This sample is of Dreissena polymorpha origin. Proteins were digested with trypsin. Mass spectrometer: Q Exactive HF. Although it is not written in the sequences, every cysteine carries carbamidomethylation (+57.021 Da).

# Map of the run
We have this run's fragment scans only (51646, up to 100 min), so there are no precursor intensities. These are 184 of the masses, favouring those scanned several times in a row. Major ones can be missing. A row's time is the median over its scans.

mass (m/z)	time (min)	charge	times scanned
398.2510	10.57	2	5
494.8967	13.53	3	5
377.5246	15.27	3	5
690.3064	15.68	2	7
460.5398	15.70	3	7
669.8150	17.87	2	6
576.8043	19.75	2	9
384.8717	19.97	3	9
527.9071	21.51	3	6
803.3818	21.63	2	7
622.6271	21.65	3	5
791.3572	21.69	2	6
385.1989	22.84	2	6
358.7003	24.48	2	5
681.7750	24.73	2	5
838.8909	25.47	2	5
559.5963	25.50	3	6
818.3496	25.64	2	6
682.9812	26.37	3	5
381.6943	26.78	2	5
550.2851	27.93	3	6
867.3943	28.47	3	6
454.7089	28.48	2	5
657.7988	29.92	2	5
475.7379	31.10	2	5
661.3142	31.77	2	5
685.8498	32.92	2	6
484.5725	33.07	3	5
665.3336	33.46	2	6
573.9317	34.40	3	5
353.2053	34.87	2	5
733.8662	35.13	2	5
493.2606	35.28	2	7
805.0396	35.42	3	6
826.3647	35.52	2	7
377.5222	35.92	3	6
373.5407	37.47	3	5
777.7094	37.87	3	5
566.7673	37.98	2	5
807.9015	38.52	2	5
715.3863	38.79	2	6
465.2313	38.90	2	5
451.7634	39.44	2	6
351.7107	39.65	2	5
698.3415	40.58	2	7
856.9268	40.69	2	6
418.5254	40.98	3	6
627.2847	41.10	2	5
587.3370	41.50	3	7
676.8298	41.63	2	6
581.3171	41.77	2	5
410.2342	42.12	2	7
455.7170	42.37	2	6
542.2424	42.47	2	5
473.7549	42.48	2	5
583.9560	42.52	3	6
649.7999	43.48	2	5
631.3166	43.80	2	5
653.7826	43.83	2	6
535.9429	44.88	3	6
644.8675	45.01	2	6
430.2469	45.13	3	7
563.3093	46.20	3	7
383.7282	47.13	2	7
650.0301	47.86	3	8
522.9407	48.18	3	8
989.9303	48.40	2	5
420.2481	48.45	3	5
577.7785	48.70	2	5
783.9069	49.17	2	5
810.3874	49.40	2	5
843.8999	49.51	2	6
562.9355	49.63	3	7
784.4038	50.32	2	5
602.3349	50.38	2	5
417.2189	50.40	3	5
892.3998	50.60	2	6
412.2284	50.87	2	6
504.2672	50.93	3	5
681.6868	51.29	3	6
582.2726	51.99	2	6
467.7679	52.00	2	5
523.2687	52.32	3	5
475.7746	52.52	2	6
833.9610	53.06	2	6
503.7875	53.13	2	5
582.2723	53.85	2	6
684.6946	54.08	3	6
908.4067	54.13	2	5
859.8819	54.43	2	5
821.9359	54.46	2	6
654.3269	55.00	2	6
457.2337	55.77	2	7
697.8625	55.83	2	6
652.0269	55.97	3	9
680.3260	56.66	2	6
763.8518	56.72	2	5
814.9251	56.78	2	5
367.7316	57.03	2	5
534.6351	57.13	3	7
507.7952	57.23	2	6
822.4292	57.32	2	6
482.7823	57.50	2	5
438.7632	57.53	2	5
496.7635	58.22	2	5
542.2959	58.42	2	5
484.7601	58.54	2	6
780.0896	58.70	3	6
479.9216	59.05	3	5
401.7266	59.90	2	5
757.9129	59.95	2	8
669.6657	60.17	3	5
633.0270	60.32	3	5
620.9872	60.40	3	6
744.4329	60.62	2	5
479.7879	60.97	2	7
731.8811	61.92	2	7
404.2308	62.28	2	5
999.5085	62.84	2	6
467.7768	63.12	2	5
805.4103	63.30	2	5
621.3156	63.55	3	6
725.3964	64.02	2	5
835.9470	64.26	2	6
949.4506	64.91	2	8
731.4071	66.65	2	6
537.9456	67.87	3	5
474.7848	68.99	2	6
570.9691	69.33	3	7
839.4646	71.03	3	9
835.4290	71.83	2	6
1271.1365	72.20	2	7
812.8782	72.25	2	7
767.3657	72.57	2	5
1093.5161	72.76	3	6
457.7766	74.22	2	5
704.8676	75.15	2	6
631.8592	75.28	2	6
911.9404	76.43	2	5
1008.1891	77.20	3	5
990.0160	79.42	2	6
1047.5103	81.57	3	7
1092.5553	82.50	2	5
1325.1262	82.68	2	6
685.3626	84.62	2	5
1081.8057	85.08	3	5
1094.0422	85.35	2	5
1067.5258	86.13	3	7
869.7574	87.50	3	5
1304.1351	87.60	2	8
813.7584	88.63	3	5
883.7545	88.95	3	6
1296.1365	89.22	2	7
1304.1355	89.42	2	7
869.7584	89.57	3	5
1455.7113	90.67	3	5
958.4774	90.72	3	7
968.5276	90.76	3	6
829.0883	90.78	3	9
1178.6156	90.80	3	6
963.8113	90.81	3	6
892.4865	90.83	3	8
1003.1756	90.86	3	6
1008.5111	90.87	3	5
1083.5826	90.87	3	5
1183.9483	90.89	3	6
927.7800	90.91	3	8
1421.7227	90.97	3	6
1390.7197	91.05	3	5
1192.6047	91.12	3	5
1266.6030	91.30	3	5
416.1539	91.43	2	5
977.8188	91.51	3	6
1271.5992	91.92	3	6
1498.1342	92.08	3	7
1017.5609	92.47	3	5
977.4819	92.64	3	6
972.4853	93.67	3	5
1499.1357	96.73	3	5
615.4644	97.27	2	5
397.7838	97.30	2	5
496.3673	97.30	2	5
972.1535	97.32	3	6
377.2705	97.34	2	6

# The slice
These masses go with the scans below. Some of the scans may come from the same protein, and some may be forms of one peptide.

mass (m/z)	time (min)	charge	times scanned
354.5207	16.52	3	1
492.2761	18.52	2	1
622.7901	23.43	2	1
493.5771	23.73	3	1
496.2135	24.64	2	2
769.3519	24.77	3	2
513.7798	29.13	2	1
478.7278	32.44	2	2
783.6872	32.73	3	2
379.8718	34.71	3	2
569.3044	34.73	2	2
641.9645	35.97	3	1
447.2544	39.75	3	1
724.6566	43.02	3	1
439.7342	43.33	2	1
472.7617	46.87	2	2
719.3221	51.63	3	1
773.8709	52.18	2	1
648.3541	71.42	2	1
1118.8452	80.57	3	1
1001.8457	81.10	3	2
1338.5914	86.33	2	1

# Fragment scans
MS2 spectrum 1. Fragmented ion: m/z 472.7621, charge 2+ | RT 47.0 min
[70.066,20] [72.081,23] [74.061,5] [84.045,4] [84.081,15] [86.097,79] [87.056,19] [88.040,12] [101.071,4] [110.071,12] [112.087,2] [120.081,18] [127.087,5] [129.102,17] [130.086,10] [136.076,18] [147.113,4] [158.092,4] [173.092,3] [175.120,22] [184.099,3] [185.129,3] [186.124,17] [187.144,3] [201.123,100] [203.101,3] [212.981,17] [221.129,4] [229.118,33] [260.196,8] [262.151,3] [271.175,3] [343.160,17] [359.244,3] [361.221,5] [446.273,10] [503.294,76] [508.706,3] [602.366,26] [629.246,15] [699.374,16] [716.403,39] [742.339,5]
Likeliest peptide: DLNVGSAIR
Probability: 99%
Runners-up: none close
From: a variant or close relative of Sushi, von Willebrand factor type A, EGF and pentraxin domain-containing protein 1 (DPMN_082738, A0A9D3Y9T2)
Explained peaks:
V immonium 72.081
L/I immonium 86.097
N immonium 87.056
a1 88.040
R-NH3 immonium 112.087
y1-NH3 158.092
y1 175.120
AI internal 185.129
a2 201.123
b2 229.118
y2-NH3 271.175
b3 343.160
y3 359.244
y4 446.273
y5 503.294
y6 602.366
y7-NH3 699.374
y7 716.403

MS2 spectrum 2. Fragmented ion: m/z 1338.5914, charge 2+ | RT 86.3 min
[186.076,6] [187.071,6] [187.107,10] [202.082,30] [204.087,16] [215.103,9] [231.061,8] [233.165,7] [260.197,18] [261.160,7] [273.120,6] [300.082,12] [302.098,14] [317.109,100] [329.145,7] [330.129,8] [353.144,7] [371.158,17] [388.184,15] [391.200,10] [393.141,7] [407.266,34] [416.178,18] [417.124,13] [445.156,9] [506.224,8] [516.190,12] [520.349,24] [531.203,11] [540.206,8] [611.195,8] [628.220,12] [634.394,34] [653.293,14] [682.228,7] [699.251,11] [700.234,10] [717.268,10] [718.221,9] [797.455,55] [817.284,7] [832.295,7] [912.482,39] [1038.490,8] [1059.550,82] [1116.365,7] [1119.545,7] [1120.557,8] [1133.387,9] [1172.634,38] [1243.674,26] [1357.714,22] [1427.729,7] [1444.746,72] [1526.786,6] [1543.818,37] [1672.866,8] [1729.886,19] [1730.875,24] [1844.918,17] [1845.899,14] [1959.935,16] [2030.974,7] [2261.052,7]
Likeliest peptide: SNDVDDADDGEVSNAIFDYNLFLK
Probability: 90%
Runners-up: none close
From: Sushi, von Willebrand factor type A, EGF and pentraxin domain-containing protein 1 (DPMN_082738, A0A9D3Y9T2)
Explained peaks:
DA internal 187.071
VS internal 187.107
b2 202.082
DV internal 215.103
DD internal 231.061
IF-CO internal 233.165
y2 260.197
IF internal 261.160
SNA internal 273.120
b3-NH3 300.082
DDA internal 302.098
b3 317.109
NDV internal 329.145
DVD internal 330.129
a4 388.184
YNL internal 391.200
DYN internal 393.141
y3 407.266
b4 416.178
DDAD internal 417.124
DVDD internal 445.156
DYNL internal 506.224
y4 520.349
b5 531.203
FDYN internal 540.206
b6-H2O 628.220
y5 634.394
b7 717.268
y6 797.455
b8 832.295
y7 912.482
y8 1059.550
b11-NH3 1116.365
b11 1133.387
y9 1172.634
y10 1243.674
y11 1357.714
y12-NH3 1427.729
y12 1444.746
y13-NH3 1526.786
y13 1543.818
y14 1672.866
y15 1729.886
y16 1844.918
y17 1959.935
y18 2030.974

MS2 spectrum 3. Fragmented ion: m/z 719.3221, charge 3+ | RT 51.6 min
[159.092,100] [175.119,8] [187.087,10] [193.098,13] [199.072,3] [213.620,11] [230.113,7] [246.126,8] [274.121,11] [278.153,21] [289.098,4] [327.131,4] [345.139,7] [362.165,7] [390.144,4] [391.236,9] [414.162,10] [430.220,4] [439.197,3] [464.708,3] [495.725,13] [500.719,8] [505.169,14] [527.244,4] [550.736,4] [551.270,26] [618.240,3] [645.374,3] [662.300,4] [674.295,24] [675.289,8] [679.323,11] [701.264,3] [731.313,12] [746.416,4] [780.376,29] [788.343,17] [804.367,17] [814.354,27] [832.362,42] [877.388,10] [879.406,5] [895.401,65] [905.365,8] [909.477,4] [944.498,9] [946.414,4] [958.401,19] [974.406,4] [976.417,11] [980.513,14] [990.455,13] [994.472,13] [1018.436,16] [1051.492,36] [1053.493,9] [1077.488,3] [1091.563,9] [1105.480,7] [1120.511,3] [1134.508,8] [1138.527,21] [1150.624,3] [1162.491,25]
Likeliest peptide: ICREDGTWSGVDTQCIMK
Probability: 99%
Runners-up: none close
From: Sushi, von Willebrand factor type A, EGF and pentraxin domain-containing protein 1 (DPMN_082738, A0A9D3Y9T2)
Explained peaks:
W immonium 159.092
TQ internal 230.113
a2 246.126
b2 274.121
y2 278.153
QC internal 289.098
DTQ-H2O internal 327.131
DTQ internal 345.139
TQC internal 390.144
y3 391.236
b3 430.220
y7-H2O 2+ 439.197
b8-H2O 2+ 500.719
DTQC internal 505.169
y4 551.270
y5-NH3 662.300
b5 674.295
y5 679.323
b6 731.313
y6 780.376
a7 804.367
b7-H2O 814.354
b7 832.362
y7-H2O 877.388
y7 895.401
y8 994.472
b8 1018.436
y9 1051.492
b9 1105.480
y10-H2O 1120.511
y10 1138.527
b10 1162.491

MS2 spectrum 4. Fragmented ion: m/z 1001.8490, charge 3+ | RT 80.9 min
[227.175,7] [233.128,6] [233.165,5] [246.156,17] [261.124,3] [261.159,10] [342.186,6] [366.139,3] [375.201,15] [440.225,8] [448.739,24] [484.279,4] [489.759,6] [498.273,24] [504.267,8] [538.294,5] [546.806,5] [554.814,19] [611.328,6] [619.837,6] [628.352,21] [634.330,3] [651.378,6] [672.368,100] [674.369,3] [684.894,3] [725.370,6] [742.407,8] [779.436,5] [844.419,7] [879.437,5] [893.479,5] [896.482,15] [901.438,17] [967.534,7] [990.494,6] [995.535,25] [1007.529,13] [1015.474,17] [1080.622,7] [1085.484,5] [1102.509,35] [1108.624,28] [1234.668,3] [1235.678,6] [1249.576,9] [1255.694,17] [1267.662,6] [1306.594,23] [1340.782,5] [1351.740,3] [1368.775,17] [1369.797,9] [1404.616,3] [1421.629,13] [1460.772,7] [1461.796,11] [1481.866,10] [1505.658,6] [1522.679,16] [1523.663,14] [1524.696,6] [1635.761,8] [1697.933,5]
Likeliest peptide: NARPTANK[Carbamyl]VIFLLTDGFSNGGDPTVEAR
Probability: 90%
Runners-up: none close
From: Sushi, von Willebrand factor type A, EGF and pentraxin domain-containing protein 1 (DPMN_082738, A0A9D3Y9T2)
Explained peaks:
LL internal 227.175
IF-CO internal 233.165
y2 246.156
IF internal 261.159
b3 342.186
y3 375.201
b8-NH3 2+ 440.225
b8 2+ 448.739
b9-NH3 2+ 489.759
b9 2+ 498.273
b10 2+ 554.814
b6 611.328
b11-NH3 2+ 619.837
b11 2+ 628.352
y6 672.368
b12 2+ 684.894
b7 725.370
y8 844.419
b8-NH3 879.437
b8 896.482
y9 901.438
b9 995.535
y10 1015.474
a10 1080.622
y11-NH3 1085.484
y11 1102.509
b10 1108.624
y12 1249.576
b11 1255.694
y13 1306.594
a12 1340.782
b12-NH3 1351.740
b12 1368.775
y14-NH3 1404.616
y14 1421.629
b13 1481.866
y15-NH3 1505.658
y15 1522.679
y16 1635.761
b15 1697.933

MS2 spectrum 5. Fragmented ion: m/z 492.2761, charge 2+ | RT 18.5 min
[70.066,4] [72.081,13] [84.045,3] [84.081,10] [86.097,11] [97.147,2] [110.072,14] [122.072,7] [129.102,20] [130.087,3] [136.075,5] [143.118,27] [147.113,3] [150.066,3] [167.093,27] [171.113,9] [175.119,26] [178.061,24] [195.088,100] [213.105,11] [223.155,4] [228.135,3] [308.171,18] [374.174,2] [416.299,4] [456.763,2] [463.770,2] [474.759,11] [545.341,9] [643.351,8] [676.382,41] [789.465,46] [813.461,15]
Likeliest peptide: GHIMELKR
Probability: 99%
Runners-up: none close
From: Sushi, von Willebrand factor type A, EGF and pentraxin domain-containing protein 1 (DPMN_082738, A0A9D3Y9T2)
Explained peaks:
E-H2O immonium 84.045
K-NH3 immonium 84.081
L/I immonium 86.097
H immonium 110.072
a2 167.093
y1 175.119
b2 195.088
b3 308.171
IME internal 374.174
y3 416.299
y7 2+ 463.770
y4 545.341
y5 676.382
y6 789.465

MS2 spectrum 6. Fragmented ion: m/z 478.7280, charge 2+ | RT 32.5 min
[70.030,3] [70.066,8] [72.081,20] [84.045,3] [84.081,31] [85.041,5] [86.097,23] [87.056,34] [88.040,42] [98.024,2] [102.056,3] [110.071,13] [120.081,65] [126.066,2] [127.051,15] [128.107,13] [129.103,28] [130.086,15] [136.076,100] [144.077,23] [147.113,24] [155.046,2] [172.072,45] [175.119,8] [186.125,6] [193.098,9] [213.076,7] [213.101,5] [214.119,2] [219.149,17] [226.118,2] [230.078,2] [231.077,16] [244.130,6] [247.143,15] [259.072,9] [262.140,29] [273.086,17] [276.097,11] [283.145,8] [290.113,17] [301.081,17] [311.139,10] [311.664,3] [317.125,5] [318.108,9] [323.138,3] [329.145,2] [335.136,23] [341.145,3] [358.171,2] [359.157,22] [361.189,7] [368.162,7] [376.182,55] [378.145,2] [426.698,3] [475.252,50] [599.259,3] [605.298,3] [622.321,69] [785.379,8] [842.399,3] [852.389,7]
Likeliest peptide: NGYFVNDK
Probability: 99%
Runners-up: none close
From: Sushi, von Willebrand factor type A, EGF and pentraxin domain-containing protein 1 (DPMN_082738, A0A9D3Y9T2)
Explained peaks:
V immonium 72.081
K-NH3 immonium 84.081
a1 87.056
D immonium 88.040
F immonium 120.081
y1-H2O 129.103
y1-NH3 130.086
Y immonium 136.076
a2 144.077
y1 147.113
b2-NH3 155.046
b2 172.072
VN-CO internal 186.125
VN internal 214.119
FV-CO internal 219.149
ND internal 230.078
y2-H2O 244.130
FV internal 247.143
y2 262.140
YF-CO internal 283.145
YF internal 311.139
y5 2+ 311.664
b3-H2O 317.125
b3-NH3 318.108
VND internal 329.145
b3 335.136
y3-H2O 358.171
y3-NH3 359.157
FVN internal 361.189
GYF internal 368.162
y3 376.182
y4 475.252
y5-NH3 605.298
y5 622.321
y6 785.379
y7 842.399

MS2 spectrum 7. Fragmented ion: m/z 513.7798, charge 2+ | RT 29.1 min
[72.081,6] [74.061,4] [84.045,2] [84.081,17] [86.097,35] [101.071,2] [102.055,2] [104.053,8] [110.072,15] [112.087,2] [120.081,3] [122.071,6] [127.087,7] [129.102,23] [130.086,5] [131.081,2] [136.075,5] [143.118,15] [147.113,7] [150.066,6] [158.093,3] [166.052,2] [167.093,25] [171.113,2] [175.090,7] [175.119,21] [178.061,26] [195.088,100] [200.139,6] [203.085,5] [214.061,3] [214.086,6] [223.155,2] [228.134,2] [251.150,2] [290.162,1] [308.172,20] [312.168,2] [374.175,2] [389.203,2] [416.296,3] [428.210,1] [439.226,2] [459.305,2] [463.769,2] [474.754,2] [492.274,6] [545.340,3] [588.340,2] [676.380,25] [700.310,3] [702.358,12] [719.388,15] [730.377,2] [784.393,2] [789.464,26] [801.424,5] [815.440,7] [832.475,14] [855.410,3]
Relative to scan 5, this peptide measures about 43.01 Da heavier. Recurring here: that scan's b2, b3 and y1. Moved by the same mass: scan 5's y3 to 459.305, y5 to 719.388, y6 to 832.475.
Likeliest peptide: GHIMELK[Carbamyl]R
Probability: 85%
Runners-up: none of these (15%)
From: Sushi, von Willebrand factor type A, EGF and pentraxin domain-containing protein 1 (DPMN_082738, A0A9D3Y9T2)
Explained peaks:
E-H2O immonium 84.045
L/I immonium 86.097
E immonium 102.055
M immonium 104.053
H immonium 110.072
R-NH3 immonium 112.087
y1-NH3 158.093
a2 167.093
y1 175.119
b2 195.088
HI-CO internal 223.155
HI internal 251.150
b3-H2O 290.162
b3 308.172
IME internal 374.175
y3 459.305
y5-NH3 702.358
y5 719.388
y6-NH3 815.440
y6 832.475

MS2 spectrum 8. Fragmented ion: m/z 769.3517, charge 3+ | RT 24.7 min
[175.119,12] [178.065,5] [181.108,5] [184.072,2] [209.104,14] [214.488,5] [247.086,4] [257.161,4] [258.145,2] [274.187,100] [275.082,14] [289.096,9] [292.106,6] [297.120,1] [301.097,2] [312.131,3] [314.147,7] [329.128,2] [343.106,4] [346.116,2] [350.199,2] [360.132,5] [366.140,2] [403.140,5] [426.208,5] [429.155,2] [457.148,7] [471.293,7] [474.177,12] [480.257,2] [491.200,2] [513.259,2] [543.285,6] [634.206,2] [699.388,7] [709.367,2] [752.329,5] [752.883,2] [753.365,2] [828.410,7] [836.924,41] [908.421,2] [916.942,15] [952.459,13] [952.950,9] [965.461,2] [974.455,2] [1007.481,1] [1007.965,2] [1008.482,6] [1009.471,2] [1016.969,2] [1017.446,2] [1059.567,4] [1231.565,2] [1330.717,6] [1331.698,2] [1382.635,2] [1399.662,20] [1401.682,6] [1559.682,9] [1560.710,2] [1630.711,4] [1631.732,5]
Likeliest peptide: GGCQACPASTYKPNDRPGDVR
Probability: 99%
Runners-up: none close
From: Sushi, von Willebrand factor type A, EGF and pentraxin domain-containing protein 1 (DPMN_082738, A0A9D3Y9T2)
Explained peaks:
y1 175.119
a3 247.086
y2-NH3 257.161
y2 274.187
b3 275.082
CQ internal 289.096
ACP internal 329.128
GCQ internal 346.116
y6 2+ 350.199
CQA internal 360.132
b4 403.140
DRPG internal 426.208
b5-NH3 457.148
b5 474.177
y9 2+ 513.259
y5 543.285
b6 634.206
y6 699.388
y12 2+ 709.367
y13 2+ 752.883
y15-NH3 2+ 828.410
y15 2+ 836.924
y16-NH3 2+ 908.421
y16 2+ 916.942
y17 2+ 952.459
y18-H2O 2+ 1007.481
y18-NH3 2+ 1007.965
y9-NH3 1008.482
Probably mixed in: HATAVVEGTTTPVQK, 2+, precursor 769.91. Ions: b2 209.104, y4 471.293, b5 480.257, y10 1059.567, y13 1330.717

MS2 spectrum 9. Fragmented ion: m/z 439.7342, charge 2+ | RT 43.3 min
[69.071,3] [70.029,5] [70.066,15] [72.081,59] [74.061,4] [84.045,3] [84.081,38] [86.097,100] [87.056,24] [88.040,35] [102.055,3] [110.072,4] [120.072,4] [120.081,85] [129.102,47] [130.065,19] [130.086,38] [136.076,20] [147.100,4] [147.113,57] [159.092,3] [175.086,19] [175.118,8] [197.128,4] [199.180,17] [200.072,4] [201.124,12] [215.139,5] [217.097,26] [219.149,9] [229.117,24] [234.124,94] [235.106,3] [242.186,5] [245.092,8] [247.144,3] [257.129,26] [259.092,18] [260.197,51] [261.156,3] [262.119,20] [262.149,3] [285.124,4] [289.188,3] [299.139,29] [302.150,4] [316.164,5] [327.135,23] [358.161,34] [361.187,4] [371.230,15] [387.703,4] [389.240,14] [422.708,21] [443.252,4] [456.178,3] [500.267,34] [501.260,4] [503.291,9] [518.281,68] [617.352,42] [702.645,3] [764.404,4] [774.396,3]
Likeliest peptide: NFVEEIK
Probability: 50%
Runners-up: NFVEELK (50%)
The I/L forms fit the peaks equally well.
From: Sushi, von Willebrand factor type A, EGF and pentraxin domain-containing protein 1 (DPMN_082738, A0A9D3Y9T2)
Explained peaks under the best match:
V immonium 72.081
E-H2O immonium 84.045
K-NH3 immonium 84.081
L/I immonium 86.097
a1 87.056
E immonium 102.055
F immonium 120.081
y1-H2O 129.102
y1-NH3 130.086
y1 147.113
VE-CO internal 201.124
FV-CO internal 219.149
VE internal 229.117
a2 234.124
y2-H2O 242.186
b2-NH3 245.092
FV internal 247.144
EE internal 259.092
y2 260.197
b2 262.119
VEE internal 358.161
b3 361.187
y3-H2O 371.230
y3 389.240
y4-H2O 500.267
y4-NH3 501.260
y4 518.281
y5 617.352

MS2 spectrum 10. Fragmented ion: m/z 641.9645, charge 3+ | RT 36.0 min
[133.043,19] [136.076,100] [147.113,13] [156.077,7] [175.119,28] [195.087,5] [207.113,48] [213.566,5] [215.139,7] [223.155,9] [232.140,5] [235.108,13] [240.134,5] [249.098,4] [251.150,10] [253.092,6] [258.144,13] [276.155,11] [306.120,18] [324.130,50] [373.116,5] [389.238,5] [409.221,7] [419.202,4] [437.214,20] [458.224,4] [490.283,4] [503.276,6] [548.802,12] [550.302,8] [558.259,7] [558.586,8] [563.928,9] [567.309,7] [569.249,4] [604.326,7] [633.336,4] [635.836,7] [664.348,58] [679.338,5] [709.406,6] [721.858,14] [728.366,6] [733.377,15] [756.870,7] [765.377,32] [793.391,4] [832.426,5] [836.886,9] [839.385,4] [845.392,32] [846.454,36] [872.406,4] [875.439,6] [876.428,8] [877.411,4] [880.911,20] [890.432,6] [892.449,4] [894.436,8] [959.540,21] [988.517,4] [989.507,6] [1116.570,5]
Likeliest peptide: YACSDGHQLFGEEVRR
Probability: 99%
Runners-up: none close
From: a variant or close relative of Sushi, von Willebrand factor type A, EGF and pentraxin domain-containing protein 1 (DPMN_082738, A0A9D3Y9T2)
Explained peaks:
C(cam) immonium 133.043
Y immonium 136.076
y1 175.119
GH internal 195.087
a2 207.113
b2 235.108
y8 2+ 503.276
y14 3+ 563.928
y9 2+ 567.309
y10 2+ 635.836
y11 2+ 664.348
y12 2+ 721.858
y6-NH3 728.366
y13-NH3 2+ 756.870
y13 2+ 765.377
y14-NH3 2+ 836.886
y14 2+ 845.392
y7-NH3 875.439
y15 2+ 880.911
y8-NH3 988.517
y9-NH3 1116.570

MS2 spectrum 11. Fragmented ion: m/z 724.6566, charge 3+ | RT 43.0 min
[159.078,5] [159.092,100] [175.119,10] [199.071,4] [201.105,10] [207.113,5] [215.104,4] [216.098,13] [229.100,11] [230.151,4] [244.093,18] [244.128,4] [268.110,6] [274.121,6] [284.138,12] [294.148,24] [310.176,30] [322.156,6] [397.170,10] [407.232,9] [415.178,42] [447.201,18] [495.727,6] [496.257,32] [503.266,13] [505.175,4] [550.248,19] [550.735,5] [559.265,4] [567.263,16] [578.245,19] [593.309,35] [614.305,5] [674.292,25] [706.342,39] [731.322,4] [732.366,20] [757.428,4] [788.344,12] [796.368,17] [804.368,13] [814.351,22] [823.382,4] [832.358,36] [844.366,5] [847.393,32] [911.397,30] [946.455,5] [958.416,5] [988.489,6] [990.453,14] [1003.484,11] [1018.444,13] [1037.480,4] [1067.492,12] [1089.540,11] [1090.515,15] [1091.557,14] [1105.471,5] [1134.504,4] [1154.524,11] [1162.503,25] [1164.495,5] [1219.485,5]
Relative to scan 3, the neutral mass is about 16.00 Da heavier. Shared peaks include scan 3's b2, b5, b6, b7, b8, b9 and b10. Moved by the same mass: scan 3's y2 to 294.148, y3 to 407.232, y4 to 567.263, y6 to 796.368, y7 to 911.397.
Likeliest peptide: ICREDGTWSGVDTQCIM[Oxidation]K
Probability: 99%
Runners-up: none close
From: Sushi, von Willebrand factor type A, EGF and pentraxin domain-containing protein 1 (DPMN_082738, A0A9D3Y9T2)
Explained peaks:
GT internal 159.078
W immonium 159.092
VD internal 215.104
y2-CH4SO 230.151
SGV internal 244.128
b2 274.121
y4 2+ 284.138
y2 294.148
y3 407.232
y7-H2O 2+ 447.201
y4-CH4SO 503.266
DTQC internal 505.175
b4 559.265
y4 567.263
b5 674.292
b6 731.322
y6-CH4SO 732.366
y6 796.368
a7 804.368
b7-H2O 814.351
b7 832.358
y7-CH4SO 847.393
y7 911.397
a8 990.453
y9-CH4SO 1003.484
b8 1018.444
y9 1067.492
y10-CH4SO 1090.515
b9 1105.471
a10 1134.504
y10 1154.524
b10 1162.503

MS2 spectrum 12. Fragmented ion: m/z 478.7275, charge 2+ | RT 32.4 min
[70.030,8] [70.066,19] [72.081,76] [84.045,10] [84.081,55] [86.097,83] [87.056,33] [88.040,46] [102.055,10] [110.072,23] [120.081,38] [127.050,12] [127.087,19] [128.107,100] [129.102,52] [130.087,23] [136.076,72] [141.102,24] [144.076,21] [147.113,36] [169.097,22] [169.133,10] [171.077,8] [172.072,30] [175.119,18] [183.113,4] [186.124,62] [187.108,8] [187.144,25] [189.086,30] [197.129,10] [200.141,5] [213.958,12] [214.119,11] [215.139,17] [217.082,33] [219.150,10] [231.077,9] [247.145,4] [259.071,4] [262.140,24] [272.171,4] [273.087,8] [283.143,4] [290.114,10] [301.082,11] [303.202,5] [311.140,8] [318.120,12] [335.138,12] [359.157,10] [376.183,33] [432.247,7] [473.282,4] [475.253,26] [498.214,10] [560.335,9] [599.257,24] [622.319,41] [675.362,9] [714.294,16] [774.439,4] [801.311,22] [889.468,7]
Same precursor as scan 6 and at about the same time. The peaks in common include scan 6's b2, b3, y1, y2, y3, y4 and y5.
Likeliest peptide: NGYFVNDK
Probability: 99%
Runners-up: none close
From: Sushi, von Willebrand factor type A, EGF and pentraxin domain-containing protein 1 (DPMN_082738, A0A9D3Y9T2)
Explained peaks:
V immonium 72.081
K-NH3 immonium 84.081
a1 87.056
D immonium 88.040
F immonium 120.081
y1-H2O 129.102
y1-NH3 130.087
Y immonium 136.076
a2 144.076
y1 147.113
b2 172.072
y2 262.140
b3 335.138
y3-NH3 359.157
y3 376.183
y4 475.253
y5 622.319

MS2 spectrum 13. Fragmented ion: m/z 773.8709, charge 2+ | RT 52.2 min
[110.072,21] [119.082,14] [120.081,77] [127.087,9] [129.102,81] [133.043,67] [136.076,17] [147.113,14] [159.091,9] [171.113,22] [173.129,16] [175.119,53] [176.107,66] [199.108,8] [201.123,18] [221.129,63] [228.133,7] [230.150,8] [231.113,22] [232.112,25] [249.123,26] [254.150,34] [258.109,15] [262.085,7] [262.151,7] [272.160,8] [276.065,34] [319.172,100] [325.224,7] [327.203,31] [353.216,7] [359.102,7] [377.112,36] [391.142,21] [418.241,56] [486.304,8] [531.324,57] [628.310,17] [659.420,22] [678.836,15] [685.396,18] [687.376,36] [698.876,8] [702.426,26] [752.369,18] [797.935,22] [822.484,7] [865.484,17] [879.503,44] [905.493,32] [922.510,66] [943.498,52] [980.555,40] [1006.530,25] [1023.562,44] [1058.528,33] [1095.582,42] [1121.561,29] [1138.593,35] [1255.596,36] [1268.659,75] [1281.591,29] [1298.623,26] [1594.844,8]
Likeliest peptide: FTCDTGYK[Carbamyl]LVGSR
Probability: 90%
Runners-up: none close
From: Sushi, von Willebrand factor type A, EGF and pentraxin domain-containing protein 1 (DPMN_082738, A0A9D3Y9T2)
Explained peaks:
F immonium 120.081
C(cam) immonium 133.043
Y immonium 136.076
y1 175.119
a2 221.129
b2-H2O 231.113
b2 249.123
TC internal 262.085
y2 262.151
CD internal 276.065
y3 319.172
TCD-H2O internal 359.102
TCD internal 377.112
b3-H2O 391.142
y4 418.241
y5 531.324
y6-NH3 685.396
y6 702.426
y7 865.484
y8-NH3 905.493
y8 922.510
y9-NH3 1006.530
y9 1023.562
y10-NH3 1121.561
y10 1138.593
y11-NH3 1281.591
y11 1298.623

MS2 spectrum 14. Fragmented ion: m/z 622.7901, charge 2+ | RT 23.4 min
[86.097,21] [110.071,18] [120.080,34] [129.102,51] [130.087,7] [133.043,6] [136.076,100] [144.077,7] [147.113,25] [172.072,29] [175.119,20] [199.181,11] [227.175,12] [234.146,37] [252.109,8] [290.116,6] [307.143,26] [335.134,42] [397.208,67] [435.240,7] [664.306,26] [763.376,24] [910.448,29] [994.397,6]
Relative to scan 6, the neutral mass is about 288.12 Da heavier. Shared peaks include that scan's b2, b3 and y1. Shifted by that mass: scan 6's y3 to 664.306 (y5 here), y4 to 763.376 (y6 here), y5 to 910.448 (y7 here).
Likeliest peptide: NGYFVNDKCK
Probability: 99%
Runners-up: none close
From: Sushi, von Willebrand factor type A, EGF and pentraxin domain-containing protein 1 (DPMN_082738, A0A9D3Y9T2)
Explained peaks:
F immonium 120.080
y1-H2O 129.102
y1-NH3 130.087
C(cam) immonium 133.043
Y immonium 136.076
a2 144.077
y1 147.113
b2 172.072
y2-NH3 290.116
y2 307.143
b3 335.134
y3 435.240
y5 664.306
y6 763.376
y7 910.448

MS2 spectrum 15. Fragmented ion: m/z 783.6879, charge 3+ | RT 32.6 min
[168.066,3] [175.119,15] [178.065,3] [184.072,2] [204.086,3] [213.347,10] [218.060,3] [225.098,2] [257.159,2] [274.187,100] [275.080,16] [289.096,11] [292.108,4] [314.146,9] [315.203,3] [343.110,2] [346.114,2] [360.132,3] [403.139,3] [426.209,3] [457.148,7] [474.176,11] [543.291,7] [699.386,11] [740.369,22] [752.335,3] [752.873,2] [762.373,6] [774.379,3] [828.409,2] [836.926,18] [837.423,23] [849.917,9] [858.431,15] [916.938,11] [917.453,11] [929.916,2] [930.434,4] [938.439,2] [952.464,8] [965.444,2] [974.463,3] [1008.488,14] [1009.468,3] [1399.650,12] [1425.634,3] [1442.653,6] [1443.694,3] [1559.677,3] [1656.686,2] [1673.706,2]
Likeliest peptide: GGCQACPASTYK[Carbamyl]PNDRPGDVR
Probability: 40%
Runners-up: none of these (60%)
From: Sushi, von Willebrand factor type A, EGF and pentraxin domain-containing protein 1 (DPMN_082738, A0A9D3Y9T2), if the peptide is right
Explained peaks:
y1 175.119
GC internal 218.060
y2-NH3 257.159
y2 274.187
b3 275.080
CQ internal 289.096
CQA internal 360.132
b4 403.139
DRPG internal 426.209
b5-NH3 457.148
b5 474.176
y5 543.291
y6 699.386
y13 2+ 774.379
y15-NH3 2+ 849.917
y15 2+ 858.431
y16-NH3 2+ 929.916
y16 2+ 938.439
y17-NH3 2+ 965.444
y9-NH3 1008.488
y12-NH3 1443.694

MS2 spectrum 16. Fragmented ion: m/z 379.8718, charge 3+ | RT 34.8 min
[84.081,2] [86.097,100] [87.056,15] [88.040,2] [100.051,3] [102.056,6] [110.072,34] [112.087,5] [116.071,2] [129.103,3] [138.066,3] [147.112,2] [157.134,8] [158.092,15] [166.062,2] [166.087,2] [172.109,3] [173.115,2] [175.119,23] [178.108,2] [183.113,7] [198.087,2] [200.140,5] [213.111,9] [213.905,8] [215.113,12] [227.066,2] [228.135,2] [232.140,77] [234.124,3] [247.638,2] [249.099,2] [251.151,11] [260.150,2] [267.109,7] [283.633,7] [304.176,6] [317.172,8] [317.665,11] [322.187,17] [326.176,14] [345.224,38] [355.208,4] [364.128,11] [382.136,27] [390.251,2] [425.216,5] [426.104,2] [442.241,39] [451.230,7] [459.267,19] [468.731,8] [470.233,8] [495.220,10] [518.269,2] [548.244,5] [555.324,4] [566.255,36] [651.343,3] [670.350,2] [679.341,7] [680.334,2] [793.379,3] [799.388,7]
Likeliest peptide: ALHEDLNIGR
Probability: 99%
Runners-up: none close
From: Sushi, von Willebrand factor type A, EGF and pentraxin domain-containing protein 1 (DPMN_082738, A0A9D3Y9T2)
Explained peaks:
L/I immonium 86.097
N immonium 87.056
D immonium 88.040
E immonium 102.056
H immonium 110.072
R-NH3 immonium 112.087
a2 157.134
y1-NH3 158.092
y3 2+ 173.115
y1 175.119
LN-CO internal 200.140
y2-NH3 215.113
LN internal 228.135
y2 232.140
HE-H2O internal 249.099
LH internal 251.151
HE internal 267.109
b5 2+ 283.633
b3-H2O 304.176
b3 322.187
y3 345.224
HED internal 382.136
y4-NH3 442.241
b4 451.230
y4 459.267
y8-NH3 2+ 468.731
LHED internal 495.220
b5-H2O 548.244
y5-NH3 555.324
b5 566.255
a6 651.343
y6-NH3 670.350
b6 679.341
b7 793.379
y7-NH3 799.388

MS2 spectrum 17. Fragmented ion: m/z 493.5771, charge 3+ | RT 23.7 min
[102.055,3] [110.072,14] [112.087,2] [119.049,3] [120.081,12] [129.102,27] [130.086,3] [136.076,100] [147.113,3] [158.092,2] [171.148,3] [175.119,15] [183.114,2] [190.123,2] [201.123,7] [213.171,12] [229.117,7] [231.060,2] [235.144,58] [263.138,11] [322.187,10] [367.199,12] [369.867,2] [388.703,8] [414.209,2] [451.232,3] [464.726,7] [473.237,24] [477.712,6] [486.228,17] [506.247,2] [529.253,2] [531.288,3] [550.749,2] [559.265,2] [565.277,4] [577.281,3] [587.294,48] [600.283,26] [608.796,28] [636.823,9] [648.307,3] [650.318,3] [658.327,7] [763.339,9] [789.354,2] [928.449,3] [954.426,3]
Likeliest peptide: unknown

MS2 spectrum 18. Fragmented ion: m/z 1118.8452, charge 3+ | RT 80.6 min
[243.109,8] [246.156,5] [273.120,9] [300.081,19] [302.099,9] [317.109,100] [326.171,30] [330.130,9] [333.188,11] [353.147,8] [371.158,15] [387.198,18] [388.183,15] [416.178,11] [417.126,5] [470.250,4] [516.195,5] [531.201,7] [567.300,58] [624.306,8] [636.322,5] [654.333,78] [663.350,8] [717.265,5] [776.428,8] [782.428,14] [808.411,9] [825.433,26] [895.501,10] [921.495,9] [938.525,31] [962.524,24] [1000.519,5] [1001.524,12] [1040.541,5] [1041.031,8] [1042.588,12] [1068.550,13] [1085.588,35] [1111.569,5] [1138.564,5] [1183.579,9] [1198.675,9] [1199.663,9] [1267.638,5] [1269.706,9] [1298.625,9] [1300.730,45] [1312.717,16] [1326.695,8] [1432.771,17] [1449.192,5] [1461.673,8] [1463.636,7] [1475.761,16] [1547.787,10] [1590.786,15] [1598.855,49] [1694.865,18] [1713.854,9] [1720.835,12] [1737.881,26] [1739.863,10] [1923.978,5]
Against scan 2, the neutral mass is about 678.35 Da heavier. Shared peaks include that scan's b3, b4, b5 and b7. Shifted by that mass: scan 2's y2 to 938.525 (y8 here), y3 to 1085.588 (y9 here), y4 to 1198.675 (y10 here), y5 to 1312.717 (y11 here), y8 to 1737.881 (y14 here).
Likeliest peptide: SNDVDDADDGEVSNAIFDYNLFLK[Carbamyl]SPHSAR
Probability: 90%
Runners-up: none close
From: Sushi, von Willebrand factor type A, EGF and pentraxin domain-containing protein 1 (DPMN_082738, A0A9D3Y9T2)
Explained peaks:
y2 246.156
SNA internal 273.120
b3-NH3 300.081
DDA internal 302.099
b3 317.109
DVD internal 330.130
y3 333.188
a4 388.183
b4 416.178
DDAD internal 417.126
y4 470.250
b5 531.201
y5 567.300
y6-H2O 636.322
y6 654.333
b7 717.265
y7-NH3 808.411
y7 825.433
y8-NH3 921.495
y8 938.525
y9-NH3 1068.550
y9 1085.588
y19 2+ 1111.569
y10 1198.675
y11 1312.717
y26-NH3 2+ 1461.673
y12 1475.761
y13 1590.786
y14-NH3 1720.835
y14 1737.881

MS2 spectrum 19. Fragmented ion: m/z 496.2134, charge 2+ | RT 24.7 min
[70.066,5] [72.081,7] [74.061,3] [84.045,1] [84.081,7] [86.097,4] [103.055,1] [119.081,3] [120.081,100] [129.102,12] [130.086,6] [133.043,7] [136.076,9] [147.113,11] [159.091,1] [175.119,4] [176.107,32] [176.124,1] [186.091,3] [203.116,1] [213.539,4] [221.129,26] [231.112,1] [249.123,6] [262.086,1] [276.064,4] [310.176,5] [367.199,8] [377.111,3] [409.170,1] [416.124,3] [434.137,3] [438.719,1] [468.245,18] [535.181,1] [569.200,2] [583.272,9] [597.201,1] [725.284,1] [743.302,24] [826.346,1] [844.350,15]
Compared with scan 13, the neutral mass is about 555.32 Da lighter. Shared peaks include that scan's b2. Shifted by that mass: scan 13's y6 to 147.113 (y1 here), y7 to 310.176 (y2 here), y8 to 367.199 (y3 here), y9 to 468.245 (y4 here), y10 to 583.272 (y5 here).
Likeliest peptide: FTCDTGYK
Probability: 99%
Runners-up: none close
From: Sushi, von Willebrand factor type A, EGF and pentraxin domain-containing protein 1 (DPMN_082738, A0A9D3Y9T2)
Explained peaks:
T immonium 74.061
K-NH3 immonium 84.081
F immonium 120.081
y1-H2O 129.102
y1-NH3 130.086
C(cam) immonium 133.043
Y immonium 136.076
y1 147.113
a2 221.129
b2-H2O 231.112
b2 249.123
TC internal 262.086
CD internal 276.064
y2 310.176
y3 367.199
TCD internal 377.111
CDTG internal 434.137
y4 468.245
y5 583.272
y6 743.302
y7-H2O 826.346
y7 844.350

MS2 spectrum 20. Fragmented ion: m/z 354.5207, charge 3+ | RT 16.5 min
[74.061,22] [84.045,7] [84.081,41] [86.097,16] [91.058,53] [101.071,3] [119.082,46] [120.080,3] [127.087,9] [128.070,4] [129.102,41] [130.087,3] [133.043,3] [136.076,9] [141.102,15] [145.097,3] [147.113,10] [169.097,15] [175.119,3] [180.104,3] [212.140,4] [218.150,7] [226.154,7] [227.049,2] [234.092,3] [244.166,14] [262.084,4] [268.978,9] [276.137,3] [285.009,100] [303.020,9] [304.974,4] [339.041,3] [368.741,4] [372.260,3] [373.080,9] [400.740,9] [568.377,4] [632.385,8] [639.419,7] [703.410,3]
Likeliest peptide: TCPALM[Oxidation]KPK
Probability: 99%
Runners-up: none close
From: Sushi, von Willebrand factor type A, EGF and pentraxin domain-containing protein 1 (DPMN_082738, A0A9D3Y9T2)
Explained peaks:
y1 2+ 74.061
K-NH3 immonium 84.081
L/I immonium 86.097
y1-H2O 129.102
y1-NH3 130.087
C(cam) immonium 133.043
y1 147.113
y2-H2O 226.154
a2 234.092
y2 244.166
b2 262.084
y7-CH4SO 2+ 368.741
y3 372.260
y7 2+ 400.740
y5 632.385
y6-CH4SO 639.419
y6 703.410

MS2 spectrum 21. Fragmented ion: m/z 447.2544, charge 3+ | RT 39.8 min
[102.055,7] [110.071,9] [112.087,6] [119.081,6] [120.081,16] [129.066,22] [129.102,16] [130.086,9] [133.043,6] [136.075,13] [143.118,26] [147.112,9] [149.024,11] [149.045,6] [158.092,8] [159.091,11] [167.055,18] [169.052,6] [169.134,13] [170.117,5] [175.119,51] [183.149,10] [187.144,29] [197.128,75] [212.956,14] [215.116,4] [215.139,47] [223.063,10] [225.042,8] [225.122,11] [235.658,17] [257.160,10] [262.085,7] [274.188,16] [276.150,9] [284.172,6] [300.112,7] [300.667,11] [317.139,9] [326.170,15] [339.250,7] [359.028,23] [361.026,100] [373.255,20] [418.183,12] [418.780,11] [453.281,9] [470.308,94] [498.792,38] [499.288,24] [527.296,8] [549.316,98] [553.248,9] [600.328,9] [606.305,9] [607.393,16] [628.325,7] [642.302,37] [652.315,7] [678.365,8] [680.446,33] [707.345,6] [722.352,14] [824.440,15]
Likeliest peptide: EITCRPLPVVR
Probability: 99%
Runners-up: none close
From: a variant or close relative of Sushi, von Willebrand factor type A, EGF and pentraxin domain-containing protein 1 (DPMN_082738, A0A9D3Y9T2)
Explained peaks:
a1 102.055
R-NH3 immonium 112.087
C(cam) immonium 133.043
y1-NH3 158.092
PV-CO internal 169.134
y1 175.119
PV internal 197.128
a2 215.139
b2-H2O 225.122
y4 2+ 235.658
y2-NH3 257.160
TC internal 262.085
y2 274.188
CR internal 317.139
b3-H2O 326.170
y3 373.255
TCR internal 418.183
y7 2+ 418.780
y4-NH3 453.281
y4 470.308
y8 2+ 498.792
y9 2+ 549.316
b5-H2O 642.302
y6 680.446

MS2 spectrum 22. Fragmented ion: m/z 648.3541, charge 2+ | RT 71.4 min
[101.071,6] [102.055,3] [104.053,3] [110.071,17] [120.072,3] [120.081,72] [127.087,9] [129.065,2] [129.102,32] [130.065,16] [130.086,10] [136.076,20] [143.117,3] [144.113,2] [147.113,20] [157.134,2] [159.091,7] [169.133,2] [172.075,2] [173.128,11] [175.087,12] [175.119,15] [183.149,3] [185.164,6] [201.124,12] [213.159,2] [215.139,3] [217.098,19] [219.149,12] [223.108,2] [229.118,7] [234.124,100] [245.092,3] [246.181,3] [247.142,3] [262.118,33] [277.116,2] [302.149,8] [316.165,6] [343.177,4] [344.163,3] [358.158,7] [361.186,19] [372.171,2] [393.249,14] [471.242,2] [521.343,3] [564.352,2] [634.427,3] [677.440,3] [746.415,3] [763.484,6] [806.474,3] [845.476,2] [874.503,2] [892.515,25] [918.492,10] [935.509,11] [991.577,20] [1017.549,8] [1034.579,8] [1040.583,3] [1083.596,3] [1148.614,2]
Likeliest peptide: NFVEEIK[Carbamyl]FVK
Probability: 85%
Runners-up: none of these (15%)
From: Sushi, von Willebrand factor type A, EGF and pentraxin domain-containing protein 1 (DPMN_082738, A0A9D3Y9T2)
Explained peaks:
E immonium 102.055
F immonium 120.081
y1-H2O 129.102
y1-NH3 130.086
y1 147.113
VE-CO internal 201.124
FV-CO internal 219.149
VE internal 229.118
a2 234.124
b2-NH3 245.092
y2 246.181
FV internal 247.142
b2 262.118
b3-H2O 343.177
b3-NH3 344.163
VEE internal 358.158
b3 361.186
y3 393.249
VEEI internal 471.242
y4 564.352
y5 677.440
y6 806.474
y7-NH3 918.492
y7 935.509
y8-NH3 1017.549
y8 1034.579

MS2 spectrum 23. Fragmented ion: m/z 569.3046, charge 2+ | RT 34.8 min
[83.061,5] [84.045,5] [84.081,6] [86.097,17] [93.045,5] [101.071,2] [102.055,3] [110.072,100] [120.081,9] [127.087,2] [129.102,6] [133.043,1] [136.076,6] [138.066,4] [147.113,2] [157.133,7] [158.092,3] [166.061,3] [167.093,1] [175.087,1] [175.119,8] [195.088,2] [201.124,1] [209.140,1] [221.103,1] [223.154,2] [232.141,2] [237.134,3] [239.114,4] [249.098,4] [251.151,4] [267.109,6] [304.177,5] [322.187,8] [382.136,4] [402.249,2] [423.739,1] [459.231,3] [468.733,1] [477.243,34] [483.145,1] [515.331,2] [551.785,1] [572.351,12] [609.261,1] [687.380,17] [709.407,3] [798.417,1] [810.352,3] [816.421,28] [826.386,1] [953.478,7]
Same neutral mass as scan 16, at another charge and at about the same time. Shared peaks include that scan's b3, y1 and y2.
Likeliest peptide: ALHEDLNIGR
Probability: 99%
Runners-up: none close
From: Sushi, von Willebrand factor type A, EGF and pentraxin domain-containing protein 1 (DPMN_082738, A0A9D3Y9T2)
Explained peaks:
E-H2O immonium 84.045
L/I immonium 86.097
E immonium 102.055
H immonium 110.072
a2 157.133
y1-NH3 158.092
y1 175.119
LH-CO internal 223.154
y2 232.141
HE-CO internal 239.114
HE-H2O internal 249.098
LH internal 251.151
HE internal 267.109
b3-H2O 304.177
b3 322.187
HED internal 382.136
y8-NH3 2+ 468.733
y8 2+ 477.243
y5 572.351
y6 687.380
y7-H2O 798.417
y7 816.421
y8 953.478

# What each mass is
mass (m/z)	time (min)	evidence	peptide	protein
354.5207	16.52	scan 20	TCPALM[Oxidation]KPK	Sushi, von Willebrand factor type A, EGF and pentraxin domain-containing protein 1 (A0A9D3Y9T2)
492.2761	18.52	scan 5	GHIMELKR	Sushi, von Willebrand factor type A, EGF and pentraxin domain-containing protein 1 (A0A9D3Y9T2)
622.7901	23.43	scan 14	NGYFVNDKCK	Sushi, von Willebrand factor type A, EGF and pentraxin domain-containing protein 1 (A0A9D3Y9T2)
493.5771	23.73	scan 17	no label	-
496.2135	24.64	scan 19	FTCDTGYK	Sushi, von Willebrand factor type A, EGF and pentraxin domain-containing protein 1 (A0A9D3Y9T2)
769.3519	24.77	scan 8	GGCQACPASTYKPNDRPGDVR	Sushi, von Willebrand factor type A, EGF and pentraxin domain-containing protein 1 (A0A9D3Y9T2)
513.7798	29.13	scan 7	GHIMELK[Carbamyl]R	Sushi, von Willebrand factor type A, EGF and pentraxin domain-containing protein 1 (A0A9D3Y9T2)
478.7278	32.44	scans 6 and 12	NGYFVNDK	Sushi, von Willebrand factor type A, EGF and pentraxin domain-containing protein 1 (A0A9D3Y9T2)
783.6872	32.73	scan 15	GGCQACPASTYK[Carbamyl]PNDRPGDVR (only a guess)	Sushi, von Willebrand factor type A, EGF and pentraxin domain-containing protein 1 (A0A9D3Y9T2), if the peptide is right
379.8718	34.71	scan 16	ALHEDLNIGR	Sushi, von Willebrand factor type A, EGF and pentraxin domain-containing protein 1 (A0A9D3Y9T2)
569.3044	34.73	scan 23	ALHEDLNIGR	Sushi, von Willebrand factor type A, EGF and pentraxin domain-containing protein 1 (A0A9D3Y9T2)
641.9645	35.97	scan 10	YACSDGHQLFGEEVRR	a variant or close relative of Sushi, von Willebrand factor type A, EGF and pentraxin domain-containing protein 1 (A0A9D3Y9T2)
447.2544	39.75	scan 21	EITCRPLPVVR	a variant or close relative of Sushi, von Willebrand factor type A, EGF and pentraxin domain-containing protein 1 (A0A9D3Y9T2)
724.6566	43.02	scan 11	ICREDGTWSGVDTQCIM[Oxidation]K	Sushi, von Willebrand factor type A, EGF and pentraxin domain-containing protein 1 (A0A9D3Y9T2)
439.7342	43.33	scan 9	NFVEEIK (I or L uncertain)	Sushi, von Willebrand factor type A, EGF and pentraxin domain-containing protein 1 (A0A9D3Y9T2)
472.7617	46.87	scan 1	DLNVGSAIR	a variant or close relative of Sushi, von Willebrand factor type A, EGF and pentraxin domain-containing protein 1 (A0A9D3Y9T2)
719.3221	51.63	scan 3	ICREDGTWSGVDTQCIMK	Sushi, von Willebrand factor type A, EGF and pentraxin domain-containing protein 1 (A0A9D3Y9T2)
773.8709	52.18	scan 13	FTCDTGYK[Carbamyl]LVGSR	Sushi, von Willebrand factor type A, EGF and pentraxin domain-containing protein 1 (A0A9D3Y9T2)
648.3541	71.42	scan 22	NFVEEIK[Carbamyl]FVK	Sushi, von Willebrand factor type A, EGF and pentraxin domain-containing protein 1 (A0A9D3Y9T2)
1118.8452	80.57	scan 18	SNDVDDADDGEVSNAIFDYNLFLK[Carbamyl]SPHSAR	Sushi, von Willebrand factor type A, EGF and pentraxin domain-containing protein 1 (A0A9D3Y9T2)
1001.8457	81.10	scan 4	NARPTANK[Carbamyl]VIFLLTDGFSNGGDPTVEAR	Sushi, von Willebrand factor type A, EGF and pentraxin domain-containing protein 1 (A0A9D3Y9T2)
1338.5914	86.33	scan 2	SNDVDDADDGEVSNAIFDYNLFLK	Sushi, von Willebrand factor type A, EGF and pentraxin domain-containing protein 1 (A0A9D3Y9T2)

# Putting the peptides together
- Scans 1, 2, 3, 4, 5, 6, 7, 8, 9, 10, 11, 12, 13, 14, 16, 18, 19, 20, 21, 22 and 23: 17 peptides of Sushi, von Willebrand factor type A, EGF and pentraxin domain-containing protein 1 (DPMN_082738, A0A9D3Y9T2) or of its close relatives. Scan 15 may belong here too.